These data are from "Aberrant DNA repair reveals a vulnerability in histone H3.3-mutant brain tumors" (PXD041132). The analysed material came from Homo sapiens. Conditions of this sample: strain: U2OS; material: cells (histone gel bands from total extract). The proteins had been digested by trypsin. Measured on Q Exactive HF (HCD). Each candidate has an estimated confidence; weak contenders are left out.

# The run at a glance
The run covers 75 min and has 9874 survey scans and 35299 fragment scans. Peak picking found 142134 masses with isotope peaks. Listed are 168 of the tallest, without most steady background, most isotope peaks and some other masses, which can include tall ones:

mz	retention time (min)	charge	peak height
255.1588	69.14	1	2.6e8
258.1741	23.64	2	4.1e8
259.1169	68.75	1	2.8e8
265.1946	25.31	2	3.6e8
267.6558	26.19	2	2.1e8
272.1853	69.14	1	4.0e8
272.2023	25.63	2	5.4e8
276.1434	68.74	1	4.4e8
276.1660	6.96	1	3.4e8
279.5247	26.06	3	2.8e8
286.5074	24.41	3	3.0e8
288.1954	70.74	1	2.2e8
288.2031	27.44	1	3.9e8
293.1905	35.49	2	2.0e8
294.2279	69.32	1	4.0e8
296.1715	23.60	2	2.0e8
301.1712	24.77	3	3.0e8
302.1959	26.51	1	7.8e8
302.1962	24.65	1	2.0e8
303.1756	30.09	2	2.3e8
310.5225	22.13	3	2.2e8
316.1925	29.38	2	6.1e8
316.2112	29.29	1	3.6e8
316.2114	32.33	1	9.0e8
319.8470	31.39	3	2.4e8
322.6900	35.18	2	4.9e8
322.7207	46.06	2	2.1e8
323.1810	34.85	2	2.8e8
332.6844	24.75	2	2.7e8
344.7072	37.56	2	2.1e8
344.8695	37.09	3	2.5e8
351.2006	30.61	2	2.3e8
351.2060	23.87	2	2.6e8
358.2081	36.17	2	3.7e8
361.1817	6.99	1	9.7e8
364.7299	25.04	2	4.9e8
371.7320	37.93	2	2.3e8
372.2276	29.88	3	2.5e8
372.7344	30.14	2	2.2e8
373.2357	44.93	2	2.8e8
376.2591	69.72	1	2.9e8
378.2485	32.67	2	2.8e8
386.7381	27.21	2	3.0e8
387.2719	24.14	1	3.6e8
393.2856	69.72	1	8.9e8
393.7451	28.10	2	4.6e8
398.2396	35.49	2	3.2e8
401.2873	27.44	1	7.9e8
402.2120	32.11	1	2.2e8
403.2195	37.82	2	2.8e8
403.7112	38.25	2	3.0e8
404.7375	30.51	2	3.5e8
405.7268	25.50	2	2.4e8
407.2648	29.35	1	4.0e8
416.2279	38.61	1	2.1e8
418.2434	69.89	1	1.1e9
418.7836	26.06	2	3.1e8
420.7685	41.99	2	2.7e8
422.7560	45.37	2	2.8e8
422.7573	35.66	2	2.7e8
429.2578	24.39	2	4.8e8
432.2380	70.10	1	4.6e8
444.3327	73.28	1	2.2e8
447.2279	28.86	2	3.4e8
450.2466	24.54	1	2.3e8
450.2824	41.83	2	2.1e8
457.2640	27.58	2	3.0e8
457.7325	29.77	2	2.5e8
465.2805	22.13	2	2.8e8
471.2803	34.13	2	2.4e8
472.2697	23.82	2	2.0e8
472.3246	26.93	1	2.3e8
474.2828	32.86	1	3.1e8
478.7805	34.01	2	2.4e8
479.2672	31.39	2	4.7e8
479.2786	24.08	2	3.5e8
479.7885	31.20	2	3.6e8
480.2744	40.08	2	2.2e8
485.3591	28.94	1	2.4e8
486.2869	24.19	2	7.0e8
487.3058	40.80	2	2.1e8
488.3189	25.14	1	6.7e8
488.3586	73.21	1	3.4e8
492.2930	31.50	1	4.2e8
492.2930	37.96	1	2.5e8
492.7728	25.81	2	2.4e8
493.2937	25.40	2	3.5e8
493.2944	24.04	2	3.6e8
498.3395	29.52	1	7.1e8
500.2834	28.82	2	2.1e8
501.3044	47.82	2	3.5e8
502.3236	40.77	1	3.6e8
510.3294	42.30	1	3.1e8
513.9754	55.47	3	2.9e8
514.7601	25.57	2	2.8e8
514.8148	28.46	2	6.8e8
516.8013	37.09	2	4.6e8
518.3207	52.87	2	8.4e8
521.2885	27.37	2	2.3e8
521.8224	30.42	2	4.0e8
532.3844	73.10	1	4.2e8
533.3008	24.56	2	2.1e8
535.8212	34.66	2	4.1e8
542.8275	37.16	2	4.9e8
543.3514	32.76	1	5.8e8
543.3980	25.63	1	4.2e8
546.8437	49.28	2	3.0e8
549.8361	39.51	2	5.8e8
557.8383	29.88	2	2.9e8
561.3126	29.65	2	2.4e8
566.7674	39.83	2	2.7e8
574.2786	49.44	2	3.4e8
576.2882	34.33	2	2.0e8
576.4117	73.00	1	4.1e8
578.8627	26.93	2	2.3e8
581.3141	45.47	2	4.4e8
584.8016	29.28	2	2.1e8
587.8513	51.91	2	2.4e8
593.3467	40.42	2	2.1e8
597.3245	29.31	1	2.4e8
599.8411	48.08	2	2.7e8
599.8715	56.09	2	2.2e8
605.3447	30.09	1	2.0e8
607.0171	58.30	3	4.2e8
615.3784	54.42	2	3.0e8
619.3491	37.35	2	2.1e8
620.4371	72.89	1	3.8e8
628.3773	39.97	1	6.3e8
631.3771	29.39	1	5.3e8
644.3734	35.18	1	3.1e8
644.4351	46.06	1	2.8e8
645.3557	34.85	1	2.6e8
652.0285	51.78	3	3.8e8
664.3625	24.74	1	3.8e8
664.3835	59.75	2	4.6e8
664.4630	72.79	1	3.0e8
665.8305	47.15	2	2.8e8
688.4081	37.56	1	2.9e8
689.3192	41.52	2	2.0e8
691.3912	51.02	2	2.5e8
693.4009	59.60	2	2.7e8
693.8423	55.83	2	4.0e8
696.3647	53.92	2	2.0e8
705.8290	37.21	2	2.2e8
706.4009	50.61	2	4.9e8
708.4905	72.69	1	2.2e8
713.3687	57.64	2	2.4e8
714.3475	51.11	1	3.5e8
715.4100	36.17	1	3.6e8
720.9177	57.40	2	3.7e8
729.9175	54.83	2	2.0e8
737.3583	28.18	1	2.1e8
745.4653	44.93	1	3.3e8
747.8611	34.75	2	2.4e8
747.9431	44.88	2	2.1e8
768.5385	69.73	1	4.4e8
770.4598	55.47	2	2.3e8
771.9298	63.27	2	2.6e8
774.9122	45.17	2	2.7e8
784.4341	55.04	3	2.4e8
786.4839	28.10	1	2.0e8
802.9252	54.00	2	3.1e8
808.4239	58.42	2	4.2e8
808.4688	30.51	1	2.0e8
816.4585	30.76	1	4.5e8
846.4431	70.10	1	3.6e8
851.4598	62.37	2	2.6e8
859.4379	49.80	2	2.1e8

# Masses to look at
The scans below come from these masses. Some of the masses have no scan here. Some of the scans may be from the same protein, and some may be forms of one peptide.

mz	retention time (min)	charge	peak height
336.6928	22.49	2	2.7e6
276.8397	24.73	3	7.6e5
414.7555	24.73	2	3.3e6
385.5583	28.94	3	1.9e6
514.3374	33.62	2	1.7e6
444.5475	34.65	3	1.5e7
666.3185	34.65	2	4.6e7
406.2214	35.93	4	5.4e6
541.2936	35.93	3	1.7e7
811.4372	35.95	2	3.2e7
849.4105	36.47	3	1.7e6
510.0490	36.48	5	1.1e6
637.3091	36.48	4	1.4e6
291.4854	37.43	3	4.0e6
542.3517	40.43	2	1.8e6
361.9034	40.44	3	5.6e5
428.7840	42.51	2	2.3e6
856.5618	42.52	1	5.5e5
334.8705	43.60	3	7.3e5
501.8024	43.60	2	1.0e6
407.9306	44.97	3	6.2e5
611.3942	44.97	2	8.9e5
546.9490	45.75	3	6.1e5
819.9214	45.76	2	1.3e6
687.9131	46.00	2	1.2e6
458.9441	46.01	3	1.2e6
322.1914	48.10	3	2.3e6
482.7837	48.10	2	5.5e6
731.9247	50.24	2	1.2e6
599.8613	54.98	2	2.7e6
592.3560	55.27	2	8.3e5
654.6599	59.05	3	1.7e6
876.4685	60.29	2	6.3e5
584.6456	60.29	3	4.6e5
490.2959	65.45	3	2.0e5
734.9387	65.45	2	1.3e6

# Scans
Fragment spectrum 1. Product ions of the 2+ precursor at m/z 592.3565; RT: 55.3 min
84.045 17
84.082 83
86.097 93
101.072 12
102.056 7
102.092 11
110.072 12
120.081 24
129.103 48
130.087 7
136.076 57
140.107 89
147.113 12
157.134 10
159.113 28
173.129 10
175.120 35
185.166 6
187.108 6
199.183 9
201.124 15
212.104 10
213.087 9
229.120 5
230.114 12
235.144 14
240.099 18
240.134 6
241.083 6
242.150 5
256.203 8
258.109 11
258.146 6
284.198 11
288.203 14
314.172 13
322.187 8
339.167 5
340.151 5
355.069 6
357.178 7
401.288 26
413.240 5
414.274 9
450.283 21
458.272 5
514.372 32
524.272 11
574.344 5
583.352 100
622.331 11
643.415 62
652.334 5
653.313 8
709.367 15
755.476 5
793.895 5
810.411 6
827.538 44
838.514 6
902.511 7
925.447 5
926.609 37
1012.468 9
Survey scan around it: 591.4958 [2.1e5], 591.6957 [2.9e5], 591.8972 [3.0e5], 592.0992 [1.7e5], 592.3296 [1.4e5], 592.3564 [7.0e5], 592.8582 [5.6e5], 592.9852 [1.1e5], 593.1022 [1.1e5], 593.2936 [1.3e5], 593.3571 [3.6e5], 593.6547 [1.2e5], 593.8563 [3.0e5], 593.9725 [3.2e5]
Best candidate: QEVK[Propionyl]EILLR - good
Protein: Ferroptosis suppressor protein 1 (AIFM2, Q9BRQ8)
Marked peaks: 175.120 y1 +R | 288.203 y2 +L | 401.288 y3 +L | 514.372 y4 +I | 643.415 y5 +E | 827.538 y6 +K[Propionyl] | 414.274 y6^2+ | 926.609 y7 +V | 258.109 b2 +QE | 357.178 b3 +V | 240.099 b2-H2O | 241.083 b2-NH3 | 339.167 b3-H2O | 340.151 b3-NH3 | 524.272 b4-NH3 | 652.334 b5-H2O | 653.313 b5-NH3 | 101.072 a1 | 230.114 a2 | 583.352 precursor-H2O^2+ | 201.124 EV-CO internal | 229.120 EV internal | 256.203 VK[Propionyl]-CO internal | 284.198 VK[Propionyl] internal | 314.172 K[Propionyl]E internal | 413.240 EVK[Propionyl] internal | 84.045 Imm-E-H2O | 86.097 Imm-L/I | 102.056 Imm-E

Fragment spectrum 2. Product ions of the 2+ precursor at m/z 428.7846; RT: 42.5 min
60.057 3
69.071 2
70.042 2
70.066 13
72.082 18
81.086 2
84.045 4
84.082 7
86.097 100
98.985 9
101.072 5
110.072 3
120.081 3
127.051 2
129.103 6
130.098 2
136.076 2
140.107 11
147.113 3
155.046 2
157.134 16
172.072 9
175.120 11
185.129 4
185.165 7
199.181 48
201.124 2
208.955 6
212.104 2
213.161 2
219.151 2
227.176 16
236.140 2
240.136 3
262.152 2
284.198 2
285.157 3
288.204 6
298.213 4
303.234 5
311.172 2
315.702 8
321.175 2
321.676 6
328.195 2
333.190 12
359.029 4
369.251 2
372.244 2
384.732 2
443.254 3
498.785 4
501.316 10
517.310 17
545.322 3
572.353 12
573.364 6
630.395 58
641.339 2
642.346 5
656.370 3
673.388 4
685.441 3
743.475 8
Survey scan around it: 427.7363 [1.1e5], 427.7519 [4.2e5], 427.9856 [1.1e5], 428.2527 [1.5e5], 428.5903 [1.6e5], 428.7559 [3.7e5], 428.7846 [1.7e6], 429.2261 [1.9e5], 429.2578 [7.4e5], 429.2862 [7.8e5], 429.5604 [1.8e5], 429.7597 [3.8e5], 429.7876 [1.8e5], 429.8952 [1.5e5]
Best candidate: IILK[Propionyl]ASR - good
Protein: DNA mismatch repair protein Msh2 (MSH2, P43246)
Marked peaks: 175.120 y1 +R | 262.152 y2 +S | 333.190 y3 +A | 517.310 y4 +K[Propionyl] | 630.395 y5 +L | 315.702 y5^2+ | 743.475 y6 +I | 372.244 y6^2+ | 227.176 b2 +II | 298.213 b5^2+ +LK[Propionyl]A | 199.181 a2 | 369.251 LK[Propionyl]A internal | 86.097 Imm-L/I

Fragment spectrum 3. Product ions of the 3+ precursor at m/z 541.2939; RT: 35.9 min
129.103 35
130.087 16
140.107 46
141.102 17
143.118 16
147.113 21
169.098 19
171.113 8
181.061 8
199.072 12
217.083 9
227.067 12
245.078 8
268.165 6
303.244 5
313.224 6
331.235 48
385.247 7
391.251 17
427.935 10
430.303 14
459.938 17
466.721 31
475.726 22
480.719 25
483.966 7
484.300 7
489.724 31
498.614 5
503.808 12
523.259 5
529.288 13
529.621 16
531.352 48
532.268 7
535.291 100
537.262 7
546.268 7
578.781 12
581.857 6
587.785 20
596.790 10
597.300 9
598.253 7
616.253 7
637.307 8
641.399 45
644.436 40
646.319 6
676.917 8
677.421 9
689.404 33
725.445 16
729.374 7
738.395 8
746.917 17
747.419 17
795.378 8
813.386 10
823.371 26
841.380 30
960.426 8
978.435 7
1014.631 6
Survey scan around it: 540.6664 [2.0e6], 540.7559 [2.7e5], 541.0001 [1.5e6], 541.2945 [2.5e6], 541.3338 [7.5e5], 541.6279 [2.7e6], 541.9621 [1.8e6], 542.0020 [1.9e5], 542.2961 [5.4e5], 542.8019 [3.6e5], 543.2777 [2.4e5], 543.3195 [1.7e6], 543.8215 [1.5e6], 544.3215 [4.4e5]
Best candidate: EDSQRPGAHLTVK[Propionyl]K - good
Protein: Heterogeneous nuclear ribonucleoprotein A1 (HNRNPA1, P09651) (or a close relative)
Marked peaks: 147.113 y1 +K | 331.235 y2 +K[Propionyl] | 430.303 y3 +V | 531.352 y4 +T | 644.436 y5 +L | 391.251 y6^2+ +H | 503.808 y9^2+ +PGA | 581.857 y10^2+ +R | 689.404 y12^2+ +SQ | 459.938 y12^3+ | 746.917 y13^2+ +D | 245.078 b2 +ED | 841.380 b8 | 978.435 b9 +H | 489.724 b9^2+ | 546.268 b10^2+ +L | 596.790 b11^2+ +T | 646.319 b12^2+ +V | 129.103 y1-H2O | 130.087 y1-NH3 | 313.224 y2-H2O | 227.067 b2-H2O | 823.371 b8-H2O | 960.426 b9-H2O | 480.719 b9-H2O^2+ | 537.262 b10-H2O^2+ | 587.785 b11-H2O^2+ | 729.374 b13-H2O^2+ | 217.083 a2 | 813.386 a8 | 535.291 precursor-H2O^3+ | 385.247 TVK[Propionyl] internal | 747.419 y13^2+ isotope

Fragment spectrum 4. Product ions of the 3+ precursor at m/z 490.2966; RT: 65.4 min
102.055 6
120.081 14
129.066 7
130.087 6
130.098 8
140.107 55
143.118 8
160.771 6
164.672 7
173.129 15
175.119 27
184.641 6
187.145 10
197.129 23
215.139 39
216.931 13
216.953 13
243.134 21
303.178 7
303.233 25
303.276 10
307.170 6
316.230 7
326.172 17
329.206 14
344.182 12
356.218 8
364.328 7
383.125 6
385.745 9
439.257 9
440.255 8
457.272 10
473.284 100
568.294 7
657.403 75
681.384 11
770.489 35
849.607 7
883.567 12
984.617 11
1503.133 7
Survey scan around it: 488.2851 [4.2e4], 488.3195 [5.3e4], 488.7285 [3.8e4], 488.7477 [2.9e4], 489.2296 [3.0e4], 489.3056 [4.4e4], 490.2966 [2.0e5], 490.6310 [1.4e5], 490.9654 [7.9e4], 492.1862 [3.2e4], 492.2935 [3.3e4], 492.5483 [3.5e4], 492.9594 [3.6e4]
Best candidate: EILETLIK[Propionyl]GLQR - good
Protein: Glutamine--fructose-6-phosphate aminotransferase [isomerizing] 1 (GFPT1, Q06210)
Marked peaks: 175.119 y1 +R | 303.178 y2 +Q | 473.284 y4 +GL | 657.403 y5 +K[Propionyl] | 329.206 y5^2+ | 770.489 y6 +I | 385.745 y6^2+ | 883.567 y7 +L | 984.617 y8 +T | 243.134 b2 +EI | 356.218 b3 +L | 568.294 b5-H2O | 681.384 b6-H2O | 102.055 a1 | 215.139 a2 | 326.172 LET-H2O internal | 344.182 LET internal

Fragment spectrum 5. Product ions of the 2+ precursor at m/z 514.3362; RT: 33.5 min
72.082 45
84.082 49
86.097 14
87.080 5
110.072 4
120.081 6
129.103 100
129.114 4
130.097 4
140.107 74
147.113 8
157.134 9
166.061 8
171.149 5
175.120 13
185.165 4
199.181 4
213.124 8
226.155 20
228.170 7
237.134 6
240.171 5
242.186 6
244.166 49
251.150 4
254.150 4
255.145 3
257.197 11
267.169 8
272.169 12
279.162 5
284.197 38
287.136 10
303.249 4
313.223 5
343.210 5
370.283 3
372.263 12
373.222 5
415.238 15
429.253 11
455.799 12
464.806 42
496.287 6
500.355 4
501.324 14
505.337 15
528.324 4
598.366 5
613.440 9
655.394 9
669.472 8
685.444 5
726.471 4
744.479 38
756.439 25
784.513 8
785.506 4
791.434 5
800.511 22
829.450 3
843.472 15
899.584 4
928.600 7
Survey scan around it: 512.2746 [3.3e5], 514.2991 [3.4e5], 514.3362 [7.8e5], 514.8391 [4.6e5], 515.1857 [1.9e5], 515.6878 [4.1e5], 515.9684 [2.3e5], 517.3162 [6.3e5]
Best candidate: VK[Propionyl]MLKKPK - good
Protein: Small ribosomal subunit protein eS1 (RPS3A, P61247)
Marked peaks: 147.113 y1 +K | 244.166 y2 +P | 372.263 y3 +K | 500.355 y4 +K | 613.440 y5 +L | 744.479 y6 +M | 928.600 y7 +K[Propionyl] | 464.806 y7^2+ | 284.197 b2 +VK[Propionyl] | 415.238 b3 +M | 528.324 b4 +L | 784.513 b6 +KK | 129.103 y1-H2O | 226.155 y2-H2O | 267.169 b2-NH3 | 505.337 precursor-H2O^2+ | 370.283 LKK internal | 429.253 K[Propionyl]ML internal | 501.324 MLKK internal | 72.082 Imm-V | 84.082 Imm-K-NH3 | 86.097 Imm-L/I

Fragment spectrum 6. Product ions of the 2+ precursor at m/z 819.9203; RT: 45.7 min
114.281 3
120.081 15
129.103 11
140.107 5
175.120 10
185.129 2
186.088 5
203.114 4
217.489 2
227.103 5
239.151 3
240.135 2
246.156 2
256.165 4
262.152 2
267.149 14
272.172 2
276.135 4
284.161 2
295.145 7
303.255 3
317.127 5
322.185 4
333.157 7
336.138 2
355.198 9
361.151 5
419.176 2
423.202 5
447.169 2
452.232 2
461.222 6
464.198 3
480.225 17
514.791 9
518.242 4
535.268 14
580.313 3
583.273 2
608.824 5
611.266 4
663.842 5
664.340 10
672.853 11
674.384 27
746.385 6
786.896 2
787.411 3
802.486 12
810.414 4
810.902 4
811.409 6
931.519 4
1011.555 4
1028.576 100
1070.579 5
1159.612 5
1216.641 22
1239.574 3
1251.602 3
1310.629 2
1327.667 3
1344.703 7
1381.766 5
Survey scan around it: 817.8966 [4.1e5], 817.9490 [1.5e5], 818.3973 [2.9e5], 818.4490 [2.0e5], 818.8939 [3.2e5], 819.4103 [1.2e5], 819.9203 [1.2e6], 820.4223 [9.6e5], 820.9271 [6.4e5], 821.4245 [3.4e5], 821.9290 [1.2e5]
Best candidate: FFQGMPEKPTTTVR - firm
Protein: DNA mismatch repair protein Msh2 (MSH2, P43246)
Marked peaks: 175.120 y1 +R | 674.384 y6 | 802.486 y7 +K | 931.519 y8 +E | 1028.576 y9 +P | 514.791 y9^2+ | 1159.612 y10 +M | 580.313 y10^2+ | 1216.641 y11 +G | 608.824 y11^2+ | 1344.703 y12 +Q | 672.853 y12^2+ | 746.385 y13^2+ +F | 295.145 b2 +FF | 423.202 b3 +Q | 480.225 b4 +G | 611.266 b5 +M | 1011.555 y9-NH3 | 1327.667 y12-NH3 | 663.842 y12-H2O^2+ | 664.340 y12-NH3^2+ | 267.149 a2 | 452.232 a4 | 583.273 a5 | 811.409 precursor-NH3^2+ | 186.088 QG internal | 227.103 PE internal | 276.135 FQ internal | 317.127 QGM internal | 333.157 FQG internal | 355.198 PEK internal | 464.198 FQGM internal | 120.081 Imm-F

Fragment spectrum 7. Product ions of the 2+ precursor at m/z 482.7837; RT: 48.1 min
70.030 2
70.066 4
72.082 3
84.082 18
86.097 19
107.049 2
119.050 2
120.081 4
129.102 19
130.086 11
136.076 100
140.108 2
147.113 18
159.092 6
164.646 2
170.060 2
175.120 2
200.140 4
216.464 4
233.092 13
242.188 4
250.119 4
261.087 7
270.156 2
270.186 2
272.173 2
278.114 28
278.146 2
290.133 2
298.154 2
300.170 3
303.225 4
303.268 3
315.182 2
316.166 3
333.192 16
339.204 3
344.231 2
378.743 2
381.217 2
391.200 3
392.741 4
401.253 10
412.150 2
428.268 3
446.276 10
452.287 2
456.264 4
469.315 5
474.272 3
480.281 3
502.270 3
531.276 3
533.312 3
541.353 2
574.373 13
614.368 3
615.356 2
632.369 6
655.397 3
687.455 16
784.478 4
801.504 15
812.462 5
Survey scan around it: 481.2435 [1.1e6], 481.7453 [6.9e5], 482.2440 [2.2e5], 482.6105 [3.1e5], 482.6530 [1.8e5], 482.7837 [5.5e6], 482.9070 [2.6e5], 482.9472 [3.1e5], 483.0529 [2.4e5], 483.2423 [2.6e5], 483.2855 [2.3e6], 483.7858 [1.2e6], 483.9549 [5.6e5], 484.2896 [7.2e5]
Best candidate: YNIKLWK - firm
Protein: Serine/threonine-protein phosphatase PP1-alpha catalytic subunit (PPP1CA, P62136) (or a close relative)
Marked peaks: 147.113 y1 +K | 333.192 y2 +W | 446.276 y3 +L | 574.373 y4 +K | 687.455 y5 +I | 344.231 y5^2+ | 801.504 y6 +N | 401.253 y6^2+ | 278.114 b2 +YN | 391.200 b3 +I | 129.102 y1-H2O | 130.086 y1-NH3 | 315.182 y2-H2O | 316.166 y2-NH3 | 428.268 y3-H2O | 784.478 y6-NH3 | 392.741 y6-NH3^2+ | 261.087 b2-NH3 | 502.270 b4-NH3 | 614.368 b5-H2O | 615.356 b5-NH3 | 250.119 a2 | 474.272 precursor-NH3^2+ | 242.188 IK internal | 300.170 LW internal | 469.315 NIKL internal | 541.353 IKLW internal | 84.082 Imm-K-NH3 | 86.097 Imm-L/I | 136.076 Imm-Y | 159.092 Imm-W

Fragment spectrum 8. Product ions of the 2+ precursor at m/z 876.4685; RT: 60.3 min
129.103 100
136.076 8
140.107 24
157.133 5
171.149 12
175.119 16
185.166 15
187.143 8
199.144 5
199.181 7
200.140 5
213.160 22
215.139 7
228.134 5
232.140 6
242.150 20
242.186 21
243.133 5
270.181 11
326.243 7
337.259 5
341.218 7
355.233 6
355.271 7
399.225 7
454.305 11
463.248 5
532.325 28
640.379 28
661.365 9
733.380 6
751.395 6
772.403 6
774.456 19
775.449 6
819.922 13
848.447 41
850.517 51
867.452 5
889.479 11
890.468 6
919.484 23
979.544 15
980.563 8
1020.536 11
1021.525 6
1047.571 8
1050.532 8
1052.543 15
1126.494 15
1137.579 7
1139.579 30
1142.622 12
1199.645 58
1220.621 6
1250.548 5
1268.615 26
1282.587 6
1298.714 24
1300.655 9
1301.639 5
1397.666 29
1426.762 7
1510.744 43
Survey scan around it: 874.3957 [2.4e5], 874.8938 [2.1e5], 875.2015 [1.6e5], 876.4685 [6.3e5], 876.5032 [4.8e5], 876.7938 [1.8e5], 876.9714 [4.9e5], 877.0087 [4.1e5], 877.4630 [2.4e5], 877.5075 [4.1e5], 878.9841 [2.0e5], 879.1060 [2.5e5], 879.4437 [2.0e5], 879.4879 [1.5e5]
Best candidate: LKLEESYDLEPFLR - firm
Protein: Serpin B8 (SERPINB8, P50452)
Marked peaks: 175.119 y1 +R | 532.325 y4 +PFL | 661.365 y5 +E | 774.456 y6 +L | 889.479 y7 +D | 1052.543 y8 +Y | 1139.579 y9 +S | 1268.615 y10 +E | 1397.666 y11 +E | 1510.744 y12 +L | 819.922 y13^2+ +K | 242.186 b2 +LK | 355.271 b3 +L | 337.259 b3-H2O | 867.452 precursor-H2O^2+ | 136.076 Imm-Y
Likely interfering peptide: VLIQVGYEPLPPTIGR/2 at m/z 876.51, with 213.160 b2 | 232.140 y2 | 326.243 b3 | 454.305 b4 | 640.379 y6 | 850.517 y8 | 1142.622 y10 | 1199.645 y11 | 1298.714 y12 | 1426.762 y13

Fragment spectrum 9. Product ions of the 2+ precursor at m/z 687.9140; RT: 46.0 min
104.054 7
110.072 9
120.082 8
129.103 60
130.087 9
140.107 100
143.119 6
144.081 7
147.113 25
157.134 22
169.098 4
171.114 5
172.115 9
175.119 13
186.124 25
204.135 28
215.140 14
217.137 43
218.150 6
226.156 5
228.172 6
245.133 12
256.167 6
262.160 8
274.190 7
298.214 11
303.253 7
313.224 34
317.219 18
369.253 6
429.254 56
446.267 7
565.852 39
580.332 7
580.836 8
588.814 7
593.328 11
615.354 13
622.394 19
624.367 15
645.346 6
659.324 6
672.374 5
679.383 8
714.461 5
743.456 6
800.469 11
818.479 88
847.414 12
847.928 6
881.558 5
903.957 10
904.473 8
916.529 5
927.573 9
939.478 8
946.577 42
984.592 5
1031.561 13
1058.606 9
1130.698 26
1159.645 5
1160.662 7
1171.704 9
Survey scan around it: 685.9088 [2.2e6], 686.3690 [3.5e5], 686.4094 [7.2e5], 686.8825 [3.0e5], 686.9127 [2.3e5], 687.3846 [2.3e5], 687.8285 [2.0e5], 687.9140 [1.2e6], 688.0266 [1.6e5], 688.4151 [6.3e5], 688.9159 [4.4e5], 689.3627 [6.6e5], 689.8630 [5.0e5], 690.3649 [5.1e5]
Best candidate: MLK[Propionyl]KPKFELGK - good
Protein: Small ribosomal subunit protein eS1 (RPS3A, P61247)
Marked peaks: 147.113 y1 +K | 204.135 y2 +G | 317.219 y3 +L | 446.267 y4 +E | 593.328 y5 +F | 818.479 y7 +PK | 946.577 y8 +K | 1130.698 y9 +K[Propionyl] | 565.852 y9^2+ | 622.394 y10^2+ +L | 245.133 b2 +ML | 429.254 b3 +K[Propionyl] | 1058.606 b8 | 1171.704 b9 +L | 129.103 y1-H2O | 130.087 y1-NH3 | 186.124 y2-H2O | 800.469 y7-H2O | 217.137 a2 | 143.119 LG-CO internal | 171.114 LG internal | 226.156 KP internal | 298.214 LK[Propionyl] internal | 313.224 K[Propionyl]K internal | 615.354 PKFEL internal | 672.374 PKFELG internal | 104.054 Imm-M | 120.082 Imm-F

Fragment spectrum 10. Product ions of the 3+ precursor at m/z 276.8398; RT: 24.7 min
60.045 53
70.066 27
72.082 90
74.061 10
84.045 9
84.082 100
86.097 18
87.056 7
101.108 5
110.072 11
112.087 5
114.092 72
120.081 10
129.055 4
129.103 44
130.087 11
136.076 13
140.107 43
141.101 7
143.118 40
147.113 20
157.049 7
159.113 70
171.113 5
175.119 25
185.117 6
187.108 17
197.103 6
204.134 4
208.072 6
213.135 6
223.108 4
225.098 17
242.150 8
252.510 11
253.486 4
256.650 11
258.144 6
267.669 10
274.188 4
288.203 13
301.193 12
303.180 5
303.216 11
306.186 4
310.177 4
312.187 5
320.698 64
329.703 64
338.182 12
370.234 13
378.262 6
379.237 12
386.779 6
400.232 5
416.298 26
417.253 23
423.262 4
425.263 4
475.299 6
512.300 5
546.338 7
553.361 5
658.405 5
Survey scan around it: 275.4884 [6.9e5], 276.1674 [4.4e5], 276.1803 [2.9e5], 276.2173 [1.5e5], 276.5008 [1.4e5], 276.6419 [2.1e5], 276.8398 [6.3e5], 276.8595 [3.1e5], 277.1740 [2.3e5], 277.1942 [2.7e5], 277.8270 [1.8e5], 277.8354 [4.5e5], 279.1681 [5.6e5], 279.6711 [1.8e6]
Best candidate: AVGK[Propionyl]NKR - good
Protein: Small ribosomal subunit protein eS1 (RPS3A, P61247)
Marked peaks: 175.119 y1 +R | 303.216 y2 +K | 417.253 y3 +N | 301.193 y4^2+ +K[Propionyl] | 658.405 y5 +G | 329.703 y5^2+ | 379.237 y6^2+ +V | 171.113 b2 +AV | 400.232 y3-NH3 | 143.118 a2 | 72.082 Imm-V | 84.082 Imm-K-NH3 | 87.056 Imm-N | 101.108 Imm-K | 112.087 Imm-R-NH3

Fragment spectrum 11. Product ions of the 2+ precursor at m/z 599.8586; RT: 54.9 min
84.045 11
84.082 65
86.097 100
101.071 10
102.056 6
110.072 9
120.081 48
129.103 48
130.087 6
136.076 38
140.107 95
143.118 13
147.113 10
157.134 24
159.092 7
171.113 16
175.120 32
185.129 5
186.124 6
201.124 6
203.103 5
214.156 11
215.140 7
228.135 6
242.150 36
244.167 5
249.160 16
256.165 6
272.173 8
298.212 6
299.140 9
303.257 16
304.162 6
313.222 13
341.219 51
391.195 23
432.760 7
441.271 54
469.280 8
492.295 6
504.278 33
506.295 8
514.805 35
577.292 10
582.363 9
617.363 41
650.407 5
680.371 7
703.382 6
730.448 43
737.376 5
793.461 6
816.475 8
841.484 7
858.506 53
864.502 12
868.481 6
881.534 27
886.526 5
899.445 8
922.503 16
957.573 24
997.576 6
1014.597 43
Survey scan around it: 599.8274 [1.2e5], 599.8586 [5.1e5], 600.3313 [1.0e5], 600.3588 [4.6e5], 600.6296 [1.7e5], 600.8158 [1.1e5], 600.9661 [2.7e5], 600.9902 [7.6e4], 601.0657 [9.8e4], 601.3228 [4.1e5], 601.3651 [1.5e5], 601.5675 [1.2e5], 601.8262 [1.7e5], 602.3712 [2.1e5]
Best candidate: K[Propionyl]GVQLLLSER - fair; [Propionyl]-KGVQLLLSER - speculative
Protein: Ferroptosis suppressor protein 1 (AIFM2, Q9BRQ8)
Marked peaks (top candidate): 175.120 y1 +R | 304.162 y2 +E | 391.195 y3 +S | 504.278 y4 +L | 617.363 y5 +L | 730.448 y6 +L | 858.506 y7 +Q | 957.573 y8 +V | 1014.597 y9 +G | 242.150 b2 +K[Propionyl]G | 341.219 b3 +V | 469.280 b4 +Q | 582.363 b5 +L | 841.484 y7-NH3 | 997.576 y9-NH3 | 157.134 a1 | 214.156 a2 | 313.222 a3 | 201.124 LS internal | 228.135 VQ internal | 84.045 Imm-E-H2O | 86.097 Imm-L/I | 101.071 Imm-Q | 102.056 Imm-E

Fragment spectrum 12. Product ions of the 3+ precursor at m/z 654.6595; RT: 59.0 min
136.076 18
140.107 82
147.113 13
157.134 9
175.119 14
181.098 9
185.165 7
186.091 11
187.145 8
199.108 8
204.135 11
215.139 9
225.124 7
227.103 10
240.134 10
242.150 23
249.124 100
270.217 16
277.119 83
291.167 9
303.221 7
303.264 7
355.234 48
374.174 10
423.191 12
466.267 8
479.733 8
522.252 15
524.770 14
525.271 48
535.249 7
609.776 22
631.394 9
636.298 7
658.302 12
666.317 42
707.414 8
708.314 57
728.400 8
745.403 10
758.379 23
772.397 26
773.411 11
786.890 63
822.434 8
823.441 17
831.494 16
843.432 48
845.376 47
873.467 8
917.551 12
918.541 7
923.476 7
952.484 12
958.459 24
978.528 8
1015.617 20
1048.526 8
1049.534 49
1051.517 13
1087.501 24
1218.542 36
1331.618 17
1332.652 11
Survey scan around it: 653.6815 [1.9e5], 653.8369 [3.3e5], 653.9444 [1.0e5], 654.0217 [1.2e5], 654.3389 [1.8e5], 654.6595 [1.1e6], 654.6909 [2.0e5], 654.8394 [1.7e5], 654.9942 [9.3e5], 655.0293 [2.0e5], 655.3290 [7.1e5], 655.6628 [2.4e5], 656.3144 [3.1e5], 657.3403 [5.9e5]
Best candidate: FELGK[Propionyl]LMELHGEGSSSGK - good
Protein: Small ribosomal subunit protein eS1 (RPS3A, P61247)
Marked peaks: 147.113 y1 +K | 204.135 y2 +G | 291.167 y3 +S | 522.252 y6 +GSS | 708.314 y8 +GE | 845.376 y9 +H | 423.191 y9^2+ | 958.459 y10 +L | 479.733 y10^2+ | 1087.501 y11 +E | 1218.542 y12 +M | 609.776 y12^2+ | 1331.618 y13 +L | 666.317 y13^2+ | 758.379 y14^2+ +K[Propionyl] | 786.890 y15^2+ +G | 843.432 y16^2+ +L | 277.119 b2 +FE | 535.249 y11-H2O^2+ | 249.124 a2 | 242.150 GK[Propionyl] internal | 355.234 LGK[Propionyl] internal | 374.174 LME internal

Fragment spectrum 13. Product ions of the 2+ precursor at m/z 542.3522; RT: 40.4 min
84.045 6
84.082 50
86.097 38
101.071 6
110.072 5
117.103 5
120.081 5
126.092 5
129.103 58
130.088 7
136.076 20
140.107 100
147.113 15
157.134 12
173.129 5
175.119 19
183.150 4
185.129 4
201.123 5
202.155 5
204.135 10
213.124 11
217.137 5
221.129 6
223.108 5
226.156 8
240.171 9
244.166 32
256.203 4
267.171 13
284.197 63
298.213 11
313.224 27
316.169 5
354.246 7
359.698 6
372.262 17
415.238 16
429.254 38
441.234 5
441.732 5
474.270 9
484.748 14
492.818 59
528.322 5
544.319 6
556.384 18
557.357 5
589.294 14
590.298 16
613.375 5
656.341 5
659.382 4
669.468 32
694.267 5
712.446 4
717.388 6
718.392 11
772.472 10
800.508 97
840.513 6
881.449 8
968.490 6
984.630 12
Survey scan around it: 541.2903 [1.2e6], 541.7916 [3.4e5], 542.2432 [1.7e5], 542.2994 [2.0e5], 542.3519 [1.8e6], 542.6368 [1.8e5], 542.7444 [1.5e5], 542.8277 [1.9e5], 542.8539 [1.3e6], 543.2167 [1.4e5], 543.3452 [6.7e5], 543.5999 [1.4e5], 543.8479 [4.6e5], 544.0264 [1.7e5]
Compared with scan 5, the neutral mass is about 56.03 Da heavier. Shared peaks include scan 5's b2, b3, b4, y1, y2 and y3. Moved by the same mass, divided by the ion's charge: scan 5's y4 to 556.384, y5 to 669.468, y6 to 800.508, y7 to 984.630, y7^2+ to 492.818.
Best candidate: VK[Propionyl]MLK[Propionyl]KPK - good
Protein: Small ribosomal subunit protein eS1 (RPS3A, P61247)
Marked peaks: 147.113 y1 +K | 244.166 y2 +P | 372.262 y3 +K | 556.384 y4 +K[Propionyl] | 669.468 y5 +L | 800.508 y6 +M | 984.630 y7 +K[Propionyl] | 492.818 y7^2+ | 284.197 b2 +VK[Propionyl] | 415.238 b3 +M | 528.322 b4 +L | 712.446 b5 +K[Propionyl] | 129.103 y1-H2O | 130.088 y1-NH3 | 226.156 y2-H2O | 267.171 b2-NH3 | 256.203 a2 | 298.213 LK[Propionyl] internal | 313.224 K[Propionyl]K internal | 316.169 K[Propionyl]M internal | 429.254 K[Propionyl]ML internal | 613.375 K[Propionyl]MLK[Propionyl] internal | 84.082 Imm-K-NH3 | 86.097 Imm-L/I

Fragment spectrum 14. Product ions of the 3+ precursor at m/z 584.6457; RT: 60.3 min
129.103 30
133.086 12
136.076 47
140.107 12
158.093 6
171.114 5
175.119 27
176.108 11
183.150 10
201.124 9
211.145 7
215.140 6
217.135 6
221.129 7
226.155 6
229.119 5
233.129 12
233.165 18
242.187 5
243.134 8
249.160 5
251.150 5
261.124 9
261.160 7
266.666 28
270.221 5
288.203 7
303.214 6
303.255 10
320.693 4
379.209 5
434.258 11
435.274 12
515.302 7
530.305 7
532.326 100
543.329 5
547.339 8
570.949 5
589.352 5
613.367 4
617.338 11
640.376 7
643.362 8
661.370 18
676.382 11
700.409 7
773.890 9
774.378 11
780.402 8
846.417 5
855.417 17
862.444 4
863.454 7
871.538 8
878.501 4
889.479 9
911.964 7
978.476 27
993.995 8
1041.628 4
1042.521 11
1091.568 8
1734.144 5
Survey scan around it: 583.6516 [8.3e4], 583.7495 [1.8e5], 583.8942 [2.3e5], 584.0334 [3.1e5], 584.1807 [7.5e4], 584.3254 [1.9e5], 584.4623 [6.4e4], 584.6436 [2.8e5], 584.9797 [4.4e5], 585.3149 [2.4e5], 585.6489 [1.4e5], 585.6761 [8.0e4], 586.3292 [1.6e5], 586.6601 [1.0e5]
The same neutral mass as scan 8, in a different charge state and at about the same time. Recurring here: that scan's b2, y1, y4, y5 and y7.
Best candidate: LKLEESYDLEPFLR - firm
Protein: Serpin B8 (SERPINB8, P50452)
Marked peaks: 175.119 y1 +R | 288.203 y2 +L | 435.274 y3 +F | 532.326 y4 +P | 266.666 y4^2+ | 661.370 y5 +E | 889.479 y7 +DL | 242.187 b2 +LK | 613.367 b5 +LEE | 863.454 b7 +SY | 978.476 b8 +D | 1091.568 b9 +L | 158.093 y1-NH3 | 515.302 y4-NH3 | 643.362 y5-H2O | 846.417 b7-NH3 | 780.402 b13-H2O^2+ | 201.124 DL-CO internal | 215.140 LE-CO internal | 229.119 DL internal | 233.165 FL-CO internal | 243.134 LE internal | 261.160 FL internal | 136.076 Imm-Y

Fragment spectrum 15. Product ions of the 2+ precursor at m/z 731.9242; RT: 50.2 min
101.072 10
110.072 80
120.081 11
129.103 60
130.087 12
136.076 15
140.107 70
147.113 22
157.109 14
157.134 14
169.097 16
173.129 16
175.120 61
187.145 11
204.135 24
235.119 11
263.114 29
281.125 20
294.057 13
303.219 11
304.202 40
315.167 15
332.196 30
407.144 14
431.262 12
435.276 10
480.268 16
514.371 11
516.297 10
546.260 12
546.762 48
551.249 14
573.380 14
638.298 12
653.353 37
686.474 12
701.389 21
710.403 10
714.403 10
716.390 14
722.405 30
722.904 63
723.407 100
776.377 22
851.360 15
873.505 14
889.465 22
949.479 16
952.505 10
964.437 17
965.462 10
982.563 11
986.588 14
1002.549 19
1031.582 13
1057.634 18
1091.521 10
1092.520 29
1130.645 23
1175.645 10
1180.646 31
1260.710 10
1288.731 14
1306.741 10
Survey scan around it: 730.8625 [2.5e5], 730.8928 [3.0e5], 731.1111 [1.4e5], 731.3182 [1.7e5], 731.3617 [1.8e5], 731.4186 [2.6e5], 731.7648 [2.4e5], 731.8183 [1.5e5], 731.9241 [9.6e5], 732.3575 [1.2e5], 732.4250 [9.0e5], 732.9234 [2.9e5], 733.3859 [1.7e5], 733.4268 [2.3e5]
Best candidate: K[Propionyl]FKLITEDVQGK via the M+1 peak - tentative; KFK[Propionyl]LITEDVQGK via the M+1 peak - speculative
Protein: Small ribosomal subunit protein eS1 (RPS3A, P61247), if the peptide is right
Marked peaks (top candidate): 147.113 y1 +K | 204.135 y2 +G | 431.262 y4 +VQ | 776.377 y7 +TED | 889.465 y8 +I | 1002.549 y9 +L | 332.196 b2 +K[Propionyl]F | 573.380 b4 +KL | 1031.582 b8 | 516.297 b8^2+ | 1130.645 b9 +V | 129.103 y1-H2O | 130.087 y1-NH3 | 315.167 b2-NH3 | 157.134 a1 | 304.202 a2 | 722.904 precursor-NH3^2+ | 101.072 Imm-Q | 120.081 Imm-F | 723.407 precursor-NH3^2+ isotope

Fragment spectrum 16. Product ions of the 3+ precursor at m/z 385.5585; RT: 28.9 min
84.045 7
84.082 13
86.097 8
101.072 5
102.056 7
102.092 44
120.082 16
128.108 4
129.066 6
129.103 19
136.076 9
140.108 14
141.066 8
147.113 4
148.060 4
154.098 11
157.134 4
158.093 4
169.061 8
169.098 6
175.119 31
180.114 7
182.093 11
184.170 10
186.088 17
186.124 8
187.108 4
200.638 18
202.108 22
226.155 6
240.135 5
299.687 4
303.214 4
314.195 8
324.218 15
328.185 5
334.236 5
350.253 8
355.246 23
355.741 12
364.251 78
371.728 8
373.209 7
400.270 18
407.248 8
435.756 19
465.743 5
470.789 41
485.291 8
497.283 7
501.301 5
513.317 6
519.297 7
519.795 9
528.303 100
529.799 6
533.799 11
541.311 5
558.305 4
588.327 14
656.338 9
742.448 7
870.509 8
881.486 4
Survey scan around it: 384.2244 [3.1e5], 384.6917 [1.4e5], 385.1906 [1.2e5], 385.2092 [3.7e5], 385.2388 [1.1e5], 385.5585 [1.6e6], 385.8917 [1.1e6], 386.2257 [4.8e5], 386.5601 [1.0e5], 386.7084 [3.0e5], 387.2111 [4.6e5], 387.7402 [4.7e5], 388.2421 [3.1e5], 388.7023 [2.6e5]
Best candidate: VDGRVVEPKR - firm
Protein: Heterogeneous nuclear ribonucleoprotein A1 (HNRNPA1, P09651) (or a close relative)
Marked peaks: 175.119 y1 +R | 303.214 y2 +K | 400.270 y3 +P | 200.638 y3^2+ | 470.789 y8^2+ | 314.195 y8^3+ | 528.303 y9^2+ +D | 158.093 y1-NH3 | 519.297 y9-H2O^2+ | 519.795 y9-NH3^2+ | 187.108 a2 | 355.246 RVV internal | 84.045 Imm-E-H2O | 84.082 Imm-K-NH3 | 102.056 Imm-E

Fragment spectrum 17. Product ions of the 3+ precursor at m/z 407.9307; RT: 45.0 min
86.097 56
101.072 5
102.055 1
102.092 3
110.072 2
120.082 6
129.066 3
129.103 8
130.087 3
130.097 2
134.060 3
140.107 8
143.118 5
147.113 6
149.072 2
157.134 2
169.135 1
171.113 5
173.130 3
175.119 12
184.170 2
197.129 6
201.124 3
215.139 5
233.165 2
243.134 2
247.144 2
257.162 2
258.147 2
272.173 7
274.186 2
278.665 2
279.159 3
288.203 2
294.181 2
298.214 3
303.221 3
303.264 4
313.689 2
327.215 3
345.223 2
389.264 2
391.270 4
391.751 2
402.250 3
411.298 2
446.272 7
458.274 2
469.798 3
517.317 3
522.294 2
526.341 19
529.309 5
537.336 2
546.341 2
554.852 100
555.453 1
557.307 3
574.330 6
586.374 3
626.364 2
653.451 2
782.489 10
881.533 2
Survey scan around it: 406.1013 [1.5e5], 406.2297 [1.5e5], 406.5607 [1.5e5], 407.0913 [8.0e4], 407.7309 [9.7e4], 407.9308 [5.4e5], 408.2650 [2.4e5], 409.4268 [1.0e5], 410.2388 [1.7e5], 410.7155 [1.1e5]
Best candidate: LGLRPVK[Propionyl]QVR - good
Protein: Large ribosomal subunit protein mL53 (MRPL53, Q96EL3)
Marked peaks: 175.119 y1 +R | 274.186 y2 +V | 402.250 y3 +Q | 586.374 y4 +K[Propionyl] | 782.489 y6 +PV | 391.751 y6^2+ | 469.798 y7^2+ +R | 526.341 y8^2+ +L | 554.852 y9^2+ +G | 171.113 b2 +LG | 257.162 y2-NH3 | 546.341 y9-NH3^2+ | 143.118 a2 | 169.135 PV-CO internal | 197.129 PV internal | 327.215 GLR internal | 86.097 Imm-L/I | 101.072 Imm-Q

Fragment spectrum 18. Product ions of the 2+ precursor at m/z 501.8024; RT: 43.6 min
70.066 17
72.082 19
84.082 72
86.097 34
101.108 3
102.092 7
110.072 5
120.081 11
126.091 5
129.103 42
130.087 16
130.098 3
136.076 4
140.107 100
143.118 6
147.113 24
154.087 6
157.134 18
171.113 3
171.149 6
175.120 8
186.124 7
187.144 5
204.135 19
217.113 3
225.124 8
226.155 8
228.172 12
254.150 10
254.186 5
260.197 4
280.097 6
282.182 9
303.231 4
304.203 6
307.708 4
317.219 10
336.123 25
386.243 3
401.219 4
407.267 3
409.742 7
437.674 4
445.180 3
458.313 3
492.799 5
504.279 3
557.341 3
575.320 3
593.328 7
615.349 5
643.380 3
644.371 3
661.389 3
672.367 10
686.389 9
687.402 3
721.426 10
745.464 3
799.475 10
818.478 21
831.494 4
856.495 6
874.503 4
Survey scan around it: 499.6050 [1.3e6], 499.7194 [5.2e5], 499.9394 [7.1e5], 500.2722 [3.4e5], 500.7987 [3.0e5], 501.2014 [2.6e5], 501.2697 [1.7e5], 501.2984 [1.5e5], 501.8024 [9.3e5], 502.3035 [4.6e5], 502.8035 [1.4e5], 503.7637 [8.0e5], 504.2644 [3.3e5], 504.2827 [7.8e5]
Relative to scan 9, the neutral mass is about 372.22 Da lighter. Shared peaks include scan 9's y1, y2, y3, y5 and y7. Moved by the same mass: scan 9's b8 to 686.389 (b5 here), b9 to 799.475 (b6 here).
Best candidate: K[Propionyl]PKFELGK - good
Protein: Small ribosomal subunit protein eS1 (RPS3A, P61247)
Marked peaks: 147.113 y1 +K | 204.135 y2 +G | 317.219 y3 +L | 593.328 y5 +FE | 721.426 y6 +K | 818.478 y7 +P | 409.742 y7^2+ | 282.182 b2 +K[Propionyl]P | 557.341 b4 +KF | 686.389 b5 +E | 799.475 b6 +L | 856.495 b7 +G | 129.103 y1-H2O | 130.087 y1-NH3 | 186.124 y2-H2O | 575.320 y5-H2O | 157.134 a1 | 254.186 a2 | 492.799 precursor-H2O^2+ | 615.349 PKFEL internal | 70.066 Imm-P | 84.082 Imm-K-NH3 | 86.097 Imm-L/I | 101.108 Imm-K | 120.081 Imm-F

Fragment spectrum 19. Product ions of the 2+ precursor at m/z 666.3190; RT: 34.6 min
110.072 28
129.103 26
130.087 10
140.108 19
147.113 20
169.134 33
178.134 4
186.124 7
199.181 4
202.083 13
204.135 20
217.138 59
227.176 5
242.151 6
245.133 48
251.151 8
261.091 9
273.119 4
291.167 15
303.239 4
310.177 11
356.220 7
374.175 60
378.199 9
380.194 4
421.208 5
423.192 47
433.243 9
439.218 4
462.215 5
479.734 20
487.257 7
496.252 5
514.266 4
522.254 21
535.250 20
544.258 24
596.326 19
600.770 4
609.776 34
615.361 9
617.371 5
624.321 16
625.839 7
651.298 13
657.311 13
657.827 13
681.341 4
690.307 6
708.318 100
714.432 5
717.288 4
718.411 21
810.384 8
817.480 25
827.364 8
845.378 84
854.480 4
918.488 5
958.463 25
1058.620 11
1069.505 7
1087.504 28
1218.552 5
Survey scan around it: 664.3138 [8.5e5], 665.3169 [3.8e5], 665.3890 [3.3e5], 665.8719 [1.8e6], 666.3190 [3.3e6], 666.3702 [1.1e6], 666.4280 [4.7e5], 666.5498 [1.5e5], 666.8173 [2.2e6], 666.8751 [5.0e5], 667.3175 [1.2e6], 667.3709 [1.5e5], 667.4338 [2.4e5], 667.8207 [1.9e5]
Relative to scan 12, the neutral mass is about 630.33 Da lighter. Shared peaks include scan 12's y8, y9, y9^2+, y10, y10^2+, y11, y12 and y12^2+.
Best candidate: LMELHGEGSSSGK - firm
Protein: Small ribosomal subunit protein eS1 (RPS3A, P61247)
Marked peaks: 147.113 y1 +K | 204.135 y2 +G | 291.167 y3 +S | 378.199 y4 +S | 522.254 y6 +GS | 651.298 y7 +E | 708.318 y8 +G | 845.378 y9 +H | 423.192 y9^2+ | 958.463 y10 +L | 479.734 y10^2+ | 1087.504 y11 +E | 544.258 y11^2+ | 1218.552 y12 +M | 609.776 y12^2+ | 245.133 b2 +LM | 374.175 b3 +E | 487.257 b4 +L | 624.321 b5 +H | 681.341 b6 +G | 810.384 b7 +E | 129.103 y1-H2O | 130.087 y1-NH3 | 186.124 y2-H2O | 690.307 y8-H2O | 827.364 y9-H2O | 535.250 y11-H2O^2+ | 600.770 y12-H2O^2+ | 217.138 a2 | 596.326 a5 | 657.311 precursor-H2O^2+ | 251.151 LH internal | 261.091 ME internal | 380.194 ELH internal | 110.072 Imm-H

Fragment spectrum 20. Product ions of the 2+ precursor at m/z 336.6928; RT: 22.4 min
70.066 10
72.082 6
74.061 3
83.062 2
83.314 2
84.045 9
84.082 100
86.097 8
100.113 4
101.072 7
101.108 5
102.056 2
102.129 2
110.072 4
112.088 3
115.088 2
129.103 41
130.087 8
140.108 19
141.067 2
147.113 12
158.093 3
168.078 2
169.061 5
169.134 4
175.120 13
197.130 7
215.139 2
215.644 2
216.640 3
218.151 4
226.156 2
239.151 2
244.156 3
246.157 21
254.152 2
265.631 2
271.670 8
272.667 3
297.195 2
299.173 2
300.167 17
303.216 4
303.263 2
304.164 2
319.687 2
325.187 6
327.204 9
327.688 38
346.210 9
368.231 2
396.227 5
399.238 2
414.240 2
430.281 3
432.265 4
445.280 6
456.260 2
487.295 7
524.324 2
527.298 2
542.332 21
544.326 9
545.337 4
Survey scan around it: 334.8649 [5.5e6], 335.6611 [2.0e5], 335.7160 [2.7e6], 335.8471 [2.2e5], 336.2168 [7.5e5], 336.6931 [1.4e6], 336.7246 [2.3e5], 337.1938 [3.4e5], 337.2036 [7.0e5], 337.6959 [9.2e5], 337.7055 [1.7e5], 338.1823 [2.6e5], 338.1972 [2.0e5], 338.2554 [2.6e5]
Best candidate: QGGIAAR - good
Protein: Glutamate receptor-interacting protein 1 (GRIP1, Q9Y3R0)
Marked peaks: 175.120 y1 +R | 246.157 y2 +A | 430.281 y4 +IA | 215.644 y4^2+ | 244.156 y5^2+ +G | 544.326 y6 +G | 272.667 y6^2+ | 300.167 y3-NH3 | 527.298 y6-NH3 | 168.078 b2-H2O | 169.061 b2-NH3 | 101.072 a1 | 158.093 a2 | 327.688 precursor-H2O^2+ | 299.173 GGIA internal | 84.045 Imm-Q-NH3 | 86.097 Imm-L/I | 112.088 Imm-R-NH3

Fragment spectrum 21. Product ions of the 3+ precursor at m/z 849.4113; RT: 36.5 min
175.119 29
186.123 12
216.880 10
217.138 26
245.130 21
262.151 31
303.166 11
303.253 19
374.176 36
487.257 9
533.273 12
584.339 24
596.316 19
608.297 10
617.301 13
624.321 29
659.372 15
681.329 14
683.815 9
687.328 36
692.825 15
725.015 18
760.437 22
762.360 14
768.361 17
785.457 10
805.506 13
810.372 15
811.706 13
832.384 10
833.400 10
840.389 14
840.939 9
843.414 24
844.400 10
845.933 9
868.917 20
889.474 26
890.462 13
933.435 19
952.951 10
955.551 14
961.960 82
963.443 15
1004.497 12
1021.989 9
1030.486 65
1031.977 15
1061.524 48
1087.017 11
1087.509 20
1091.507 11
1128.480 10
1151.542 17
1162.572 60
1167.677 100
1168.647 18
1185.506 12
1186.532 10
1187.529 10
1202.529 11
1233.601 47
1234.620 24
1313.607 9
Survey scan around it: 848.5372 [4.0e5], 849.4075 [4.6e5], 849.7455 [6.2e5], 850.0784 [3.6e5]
Compared with scan 19, the neutral mass is about 1214.59 Da heavier. The peaks in common include scan 19's b2, b3, b4, b5, b6 and b7. Moved by the same mass, divided by the ion's charge: that scan's y9^2+ to 1030.486 (y21^2+ here), y10^2+ to 1087.017 (y22^2+ here), y11^2+ to 1151.542 (y23^2+ here).
Best candidate: LMELHGEGSSSGKATGDETGAKVER - firm
Protein: Small ribosomal subunit protein eS1 (RPS3A, P61247)
Marked peaks: 175.119 y1 +R | 659.372 y6 | 760.437 y7 +T | 889.474 y8 +E | 1004.497 y9 +D | 1061.524 y10 +G | 1162.572 y11 +T | 1233.601 y12 +A | 617.301 y12^2+ | 868.917 y18^2+ | 933.435 y19^2+ +E | 961.960 y20^2+ +G | 1030.486 y21^2+ +H | 1087.017 y22^2+ +L | 725.015 y22^3+ | 1151.542 y23^2+ +E | 811.706 y24^3+ +M | 245.130 b2 +LM | 374.176 b3 +E | 487.257 b4 +L | 624.321 b5 +H | 681.329 b6 +G | 810.372 b7 +E | 1128.480 b11 | 1185.506 b12 +G | 1313.607 b13 +K | 692.825 b14^2+ +A | 1186.532 b24^2+ | 584.339 y5-H2O | 608.297 y12-H2O^2+ | 952.951 y20-H2O^2+ | 1021.989 y21-NH3^2+ | 683.815 b14-H2O^2+ | 217.138 a2 | 596.316 a5 | 843.414 precursor-H2O^3+ | 186.123 GK internal | 1087.509 y22^2+ isotope

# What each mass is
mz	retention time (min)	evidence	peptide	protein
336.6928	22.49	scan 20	QGGIAAR	GRIP1
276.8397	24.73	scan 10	AVGK[Propionyl]NKR	RPS3A
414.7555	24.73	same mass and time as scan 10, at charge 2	AVGK[Propionyl]NKR	RPS3A
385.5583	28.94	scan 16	VDGRVVEPKR	HNRNPA1 (or a close relative)
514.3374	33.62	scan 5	VK[Propionyl]MLKKPK	RPS3A
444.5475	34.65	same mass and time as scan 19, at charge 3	LMELHGEGSSSGK	RPS3A
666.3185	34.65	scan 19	LMELHGEGSSSGK	RPS3A
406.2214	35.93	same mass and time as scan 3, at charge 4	EDSQRPGAHLTVK[Propionyl]K	HNRNPA1 (or a close relative)
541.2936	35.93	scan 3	EDSQRPGAHLTVK[Propionyl]K	HNRNPA1 (or a close relative)
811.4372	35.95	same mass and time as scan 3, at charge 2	EDSQRPGAHLTVK[Propionyl]K	HNRNPA1 (or a close relative)
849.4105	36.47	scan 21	LMELHGEGSSSGKATGDETGAKVER	RPS3A
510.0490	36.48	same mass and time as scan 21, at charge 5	LMELHGEGSSSGKATGDETGAKVER	RPS3A
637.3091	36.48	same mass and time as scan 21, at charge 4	LMELHGEGSSSGKATGDETGAKVER	RPS3A
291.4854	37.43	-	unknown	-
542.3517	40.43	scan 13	VK[Propionyl]MLK[Propionyl]KPK	RPS3A
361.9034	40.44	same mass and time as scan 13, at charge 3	VK[Propionyl]MLK[Propionyl]KPK	RPS3A
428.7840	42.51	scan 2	IILK[Propionyl]ASR	MSH2
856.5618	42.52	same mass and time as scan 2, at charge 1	IILK[Propionyl]ASR	MSH2
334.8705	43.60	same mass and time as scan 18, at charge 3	K[Propionyl]PKFELGK	RPS3A
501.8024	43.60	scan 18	K[Propionyl]PKFELGK	RPS3A
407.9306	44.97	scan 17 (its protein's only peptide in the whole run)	LGLRPVK[Propionyl]QVR	MRPL53 (rests on one peptide)
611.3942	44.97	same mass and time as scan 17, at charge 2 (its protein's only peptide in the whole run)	LGLRPVK[Propionyl]QVR	MRPL53 (rests on one peptide)
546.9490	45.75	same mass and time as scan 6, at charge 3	FFQGMPEKPTTTVR	MSH2
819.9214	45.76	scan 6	FFQGMPEKPTTTVR	MSH2
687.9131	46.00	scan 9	MLK[Propionyl]KPKFELGK	RPS3A
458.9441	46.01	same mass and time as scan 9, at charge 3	MLK[Propionyl]KPKFELGK	RPS3A
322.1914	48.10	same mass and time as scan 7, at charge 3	YNIKLWK	PPP1CA (or a close relative)
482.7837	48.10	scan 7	YNIKLWK	PPP1CA (or a close relative)
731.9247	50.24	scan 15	K[Propionyl]FKLITEDVQGK via the M+1 peak (only a guess)	RPS3A, if the peptide is right
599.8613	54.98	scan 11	K[Propionyl]GVQLLLSER (site uncertain)	AIFM2
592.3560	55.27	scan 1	QEVK[Propionyl]EILLR	AIFM2
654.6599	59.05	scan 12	FELGK[Propionyl]LMELHGEGSSSGK	RPS3A
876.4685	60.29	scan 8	LKLEESYDLEPFLR	SERPINB8
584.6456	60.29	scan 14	LKLEESYDLEPFLR	SERPINB8
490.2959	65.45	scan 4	EILETLIK[Propionyl]GLQR	GFPT1
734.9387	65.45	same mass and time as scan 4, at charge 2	EILETLIK[Propionyl]GLQR	GFPT1

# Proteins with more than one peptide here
- Scans 1 and 11: 2 peptides of Ferroptosis suppressor protein 1 (AIFM2, Q9BRQ8). These scans cover residues 190-208 of its 373 residues.
- Scans 2 and 6: 2 peptides of DNA mismatch repair protein Msh2 (MSH2, P43246). These scans cover residues 22-35 and 632-638 of its 934 residues.
- Scans 3 and 16: 2 peptides of Heterogeneous nuclear ribonucleoprotein A1 (HNRNPA1, P09651). These scans cover residues 79-88 and 93-106 of its 372 residues. Each could also come from a close relative.
- Scans 5, 9, 10, 12, 13, 18, 19 and 21: 7 peptides of Small ribosomal subunit protein eS1 (RPS3A, P61247). These scans cover residues 2-8 and 215-252 of its 264 residues. Scan 15 may belong here too.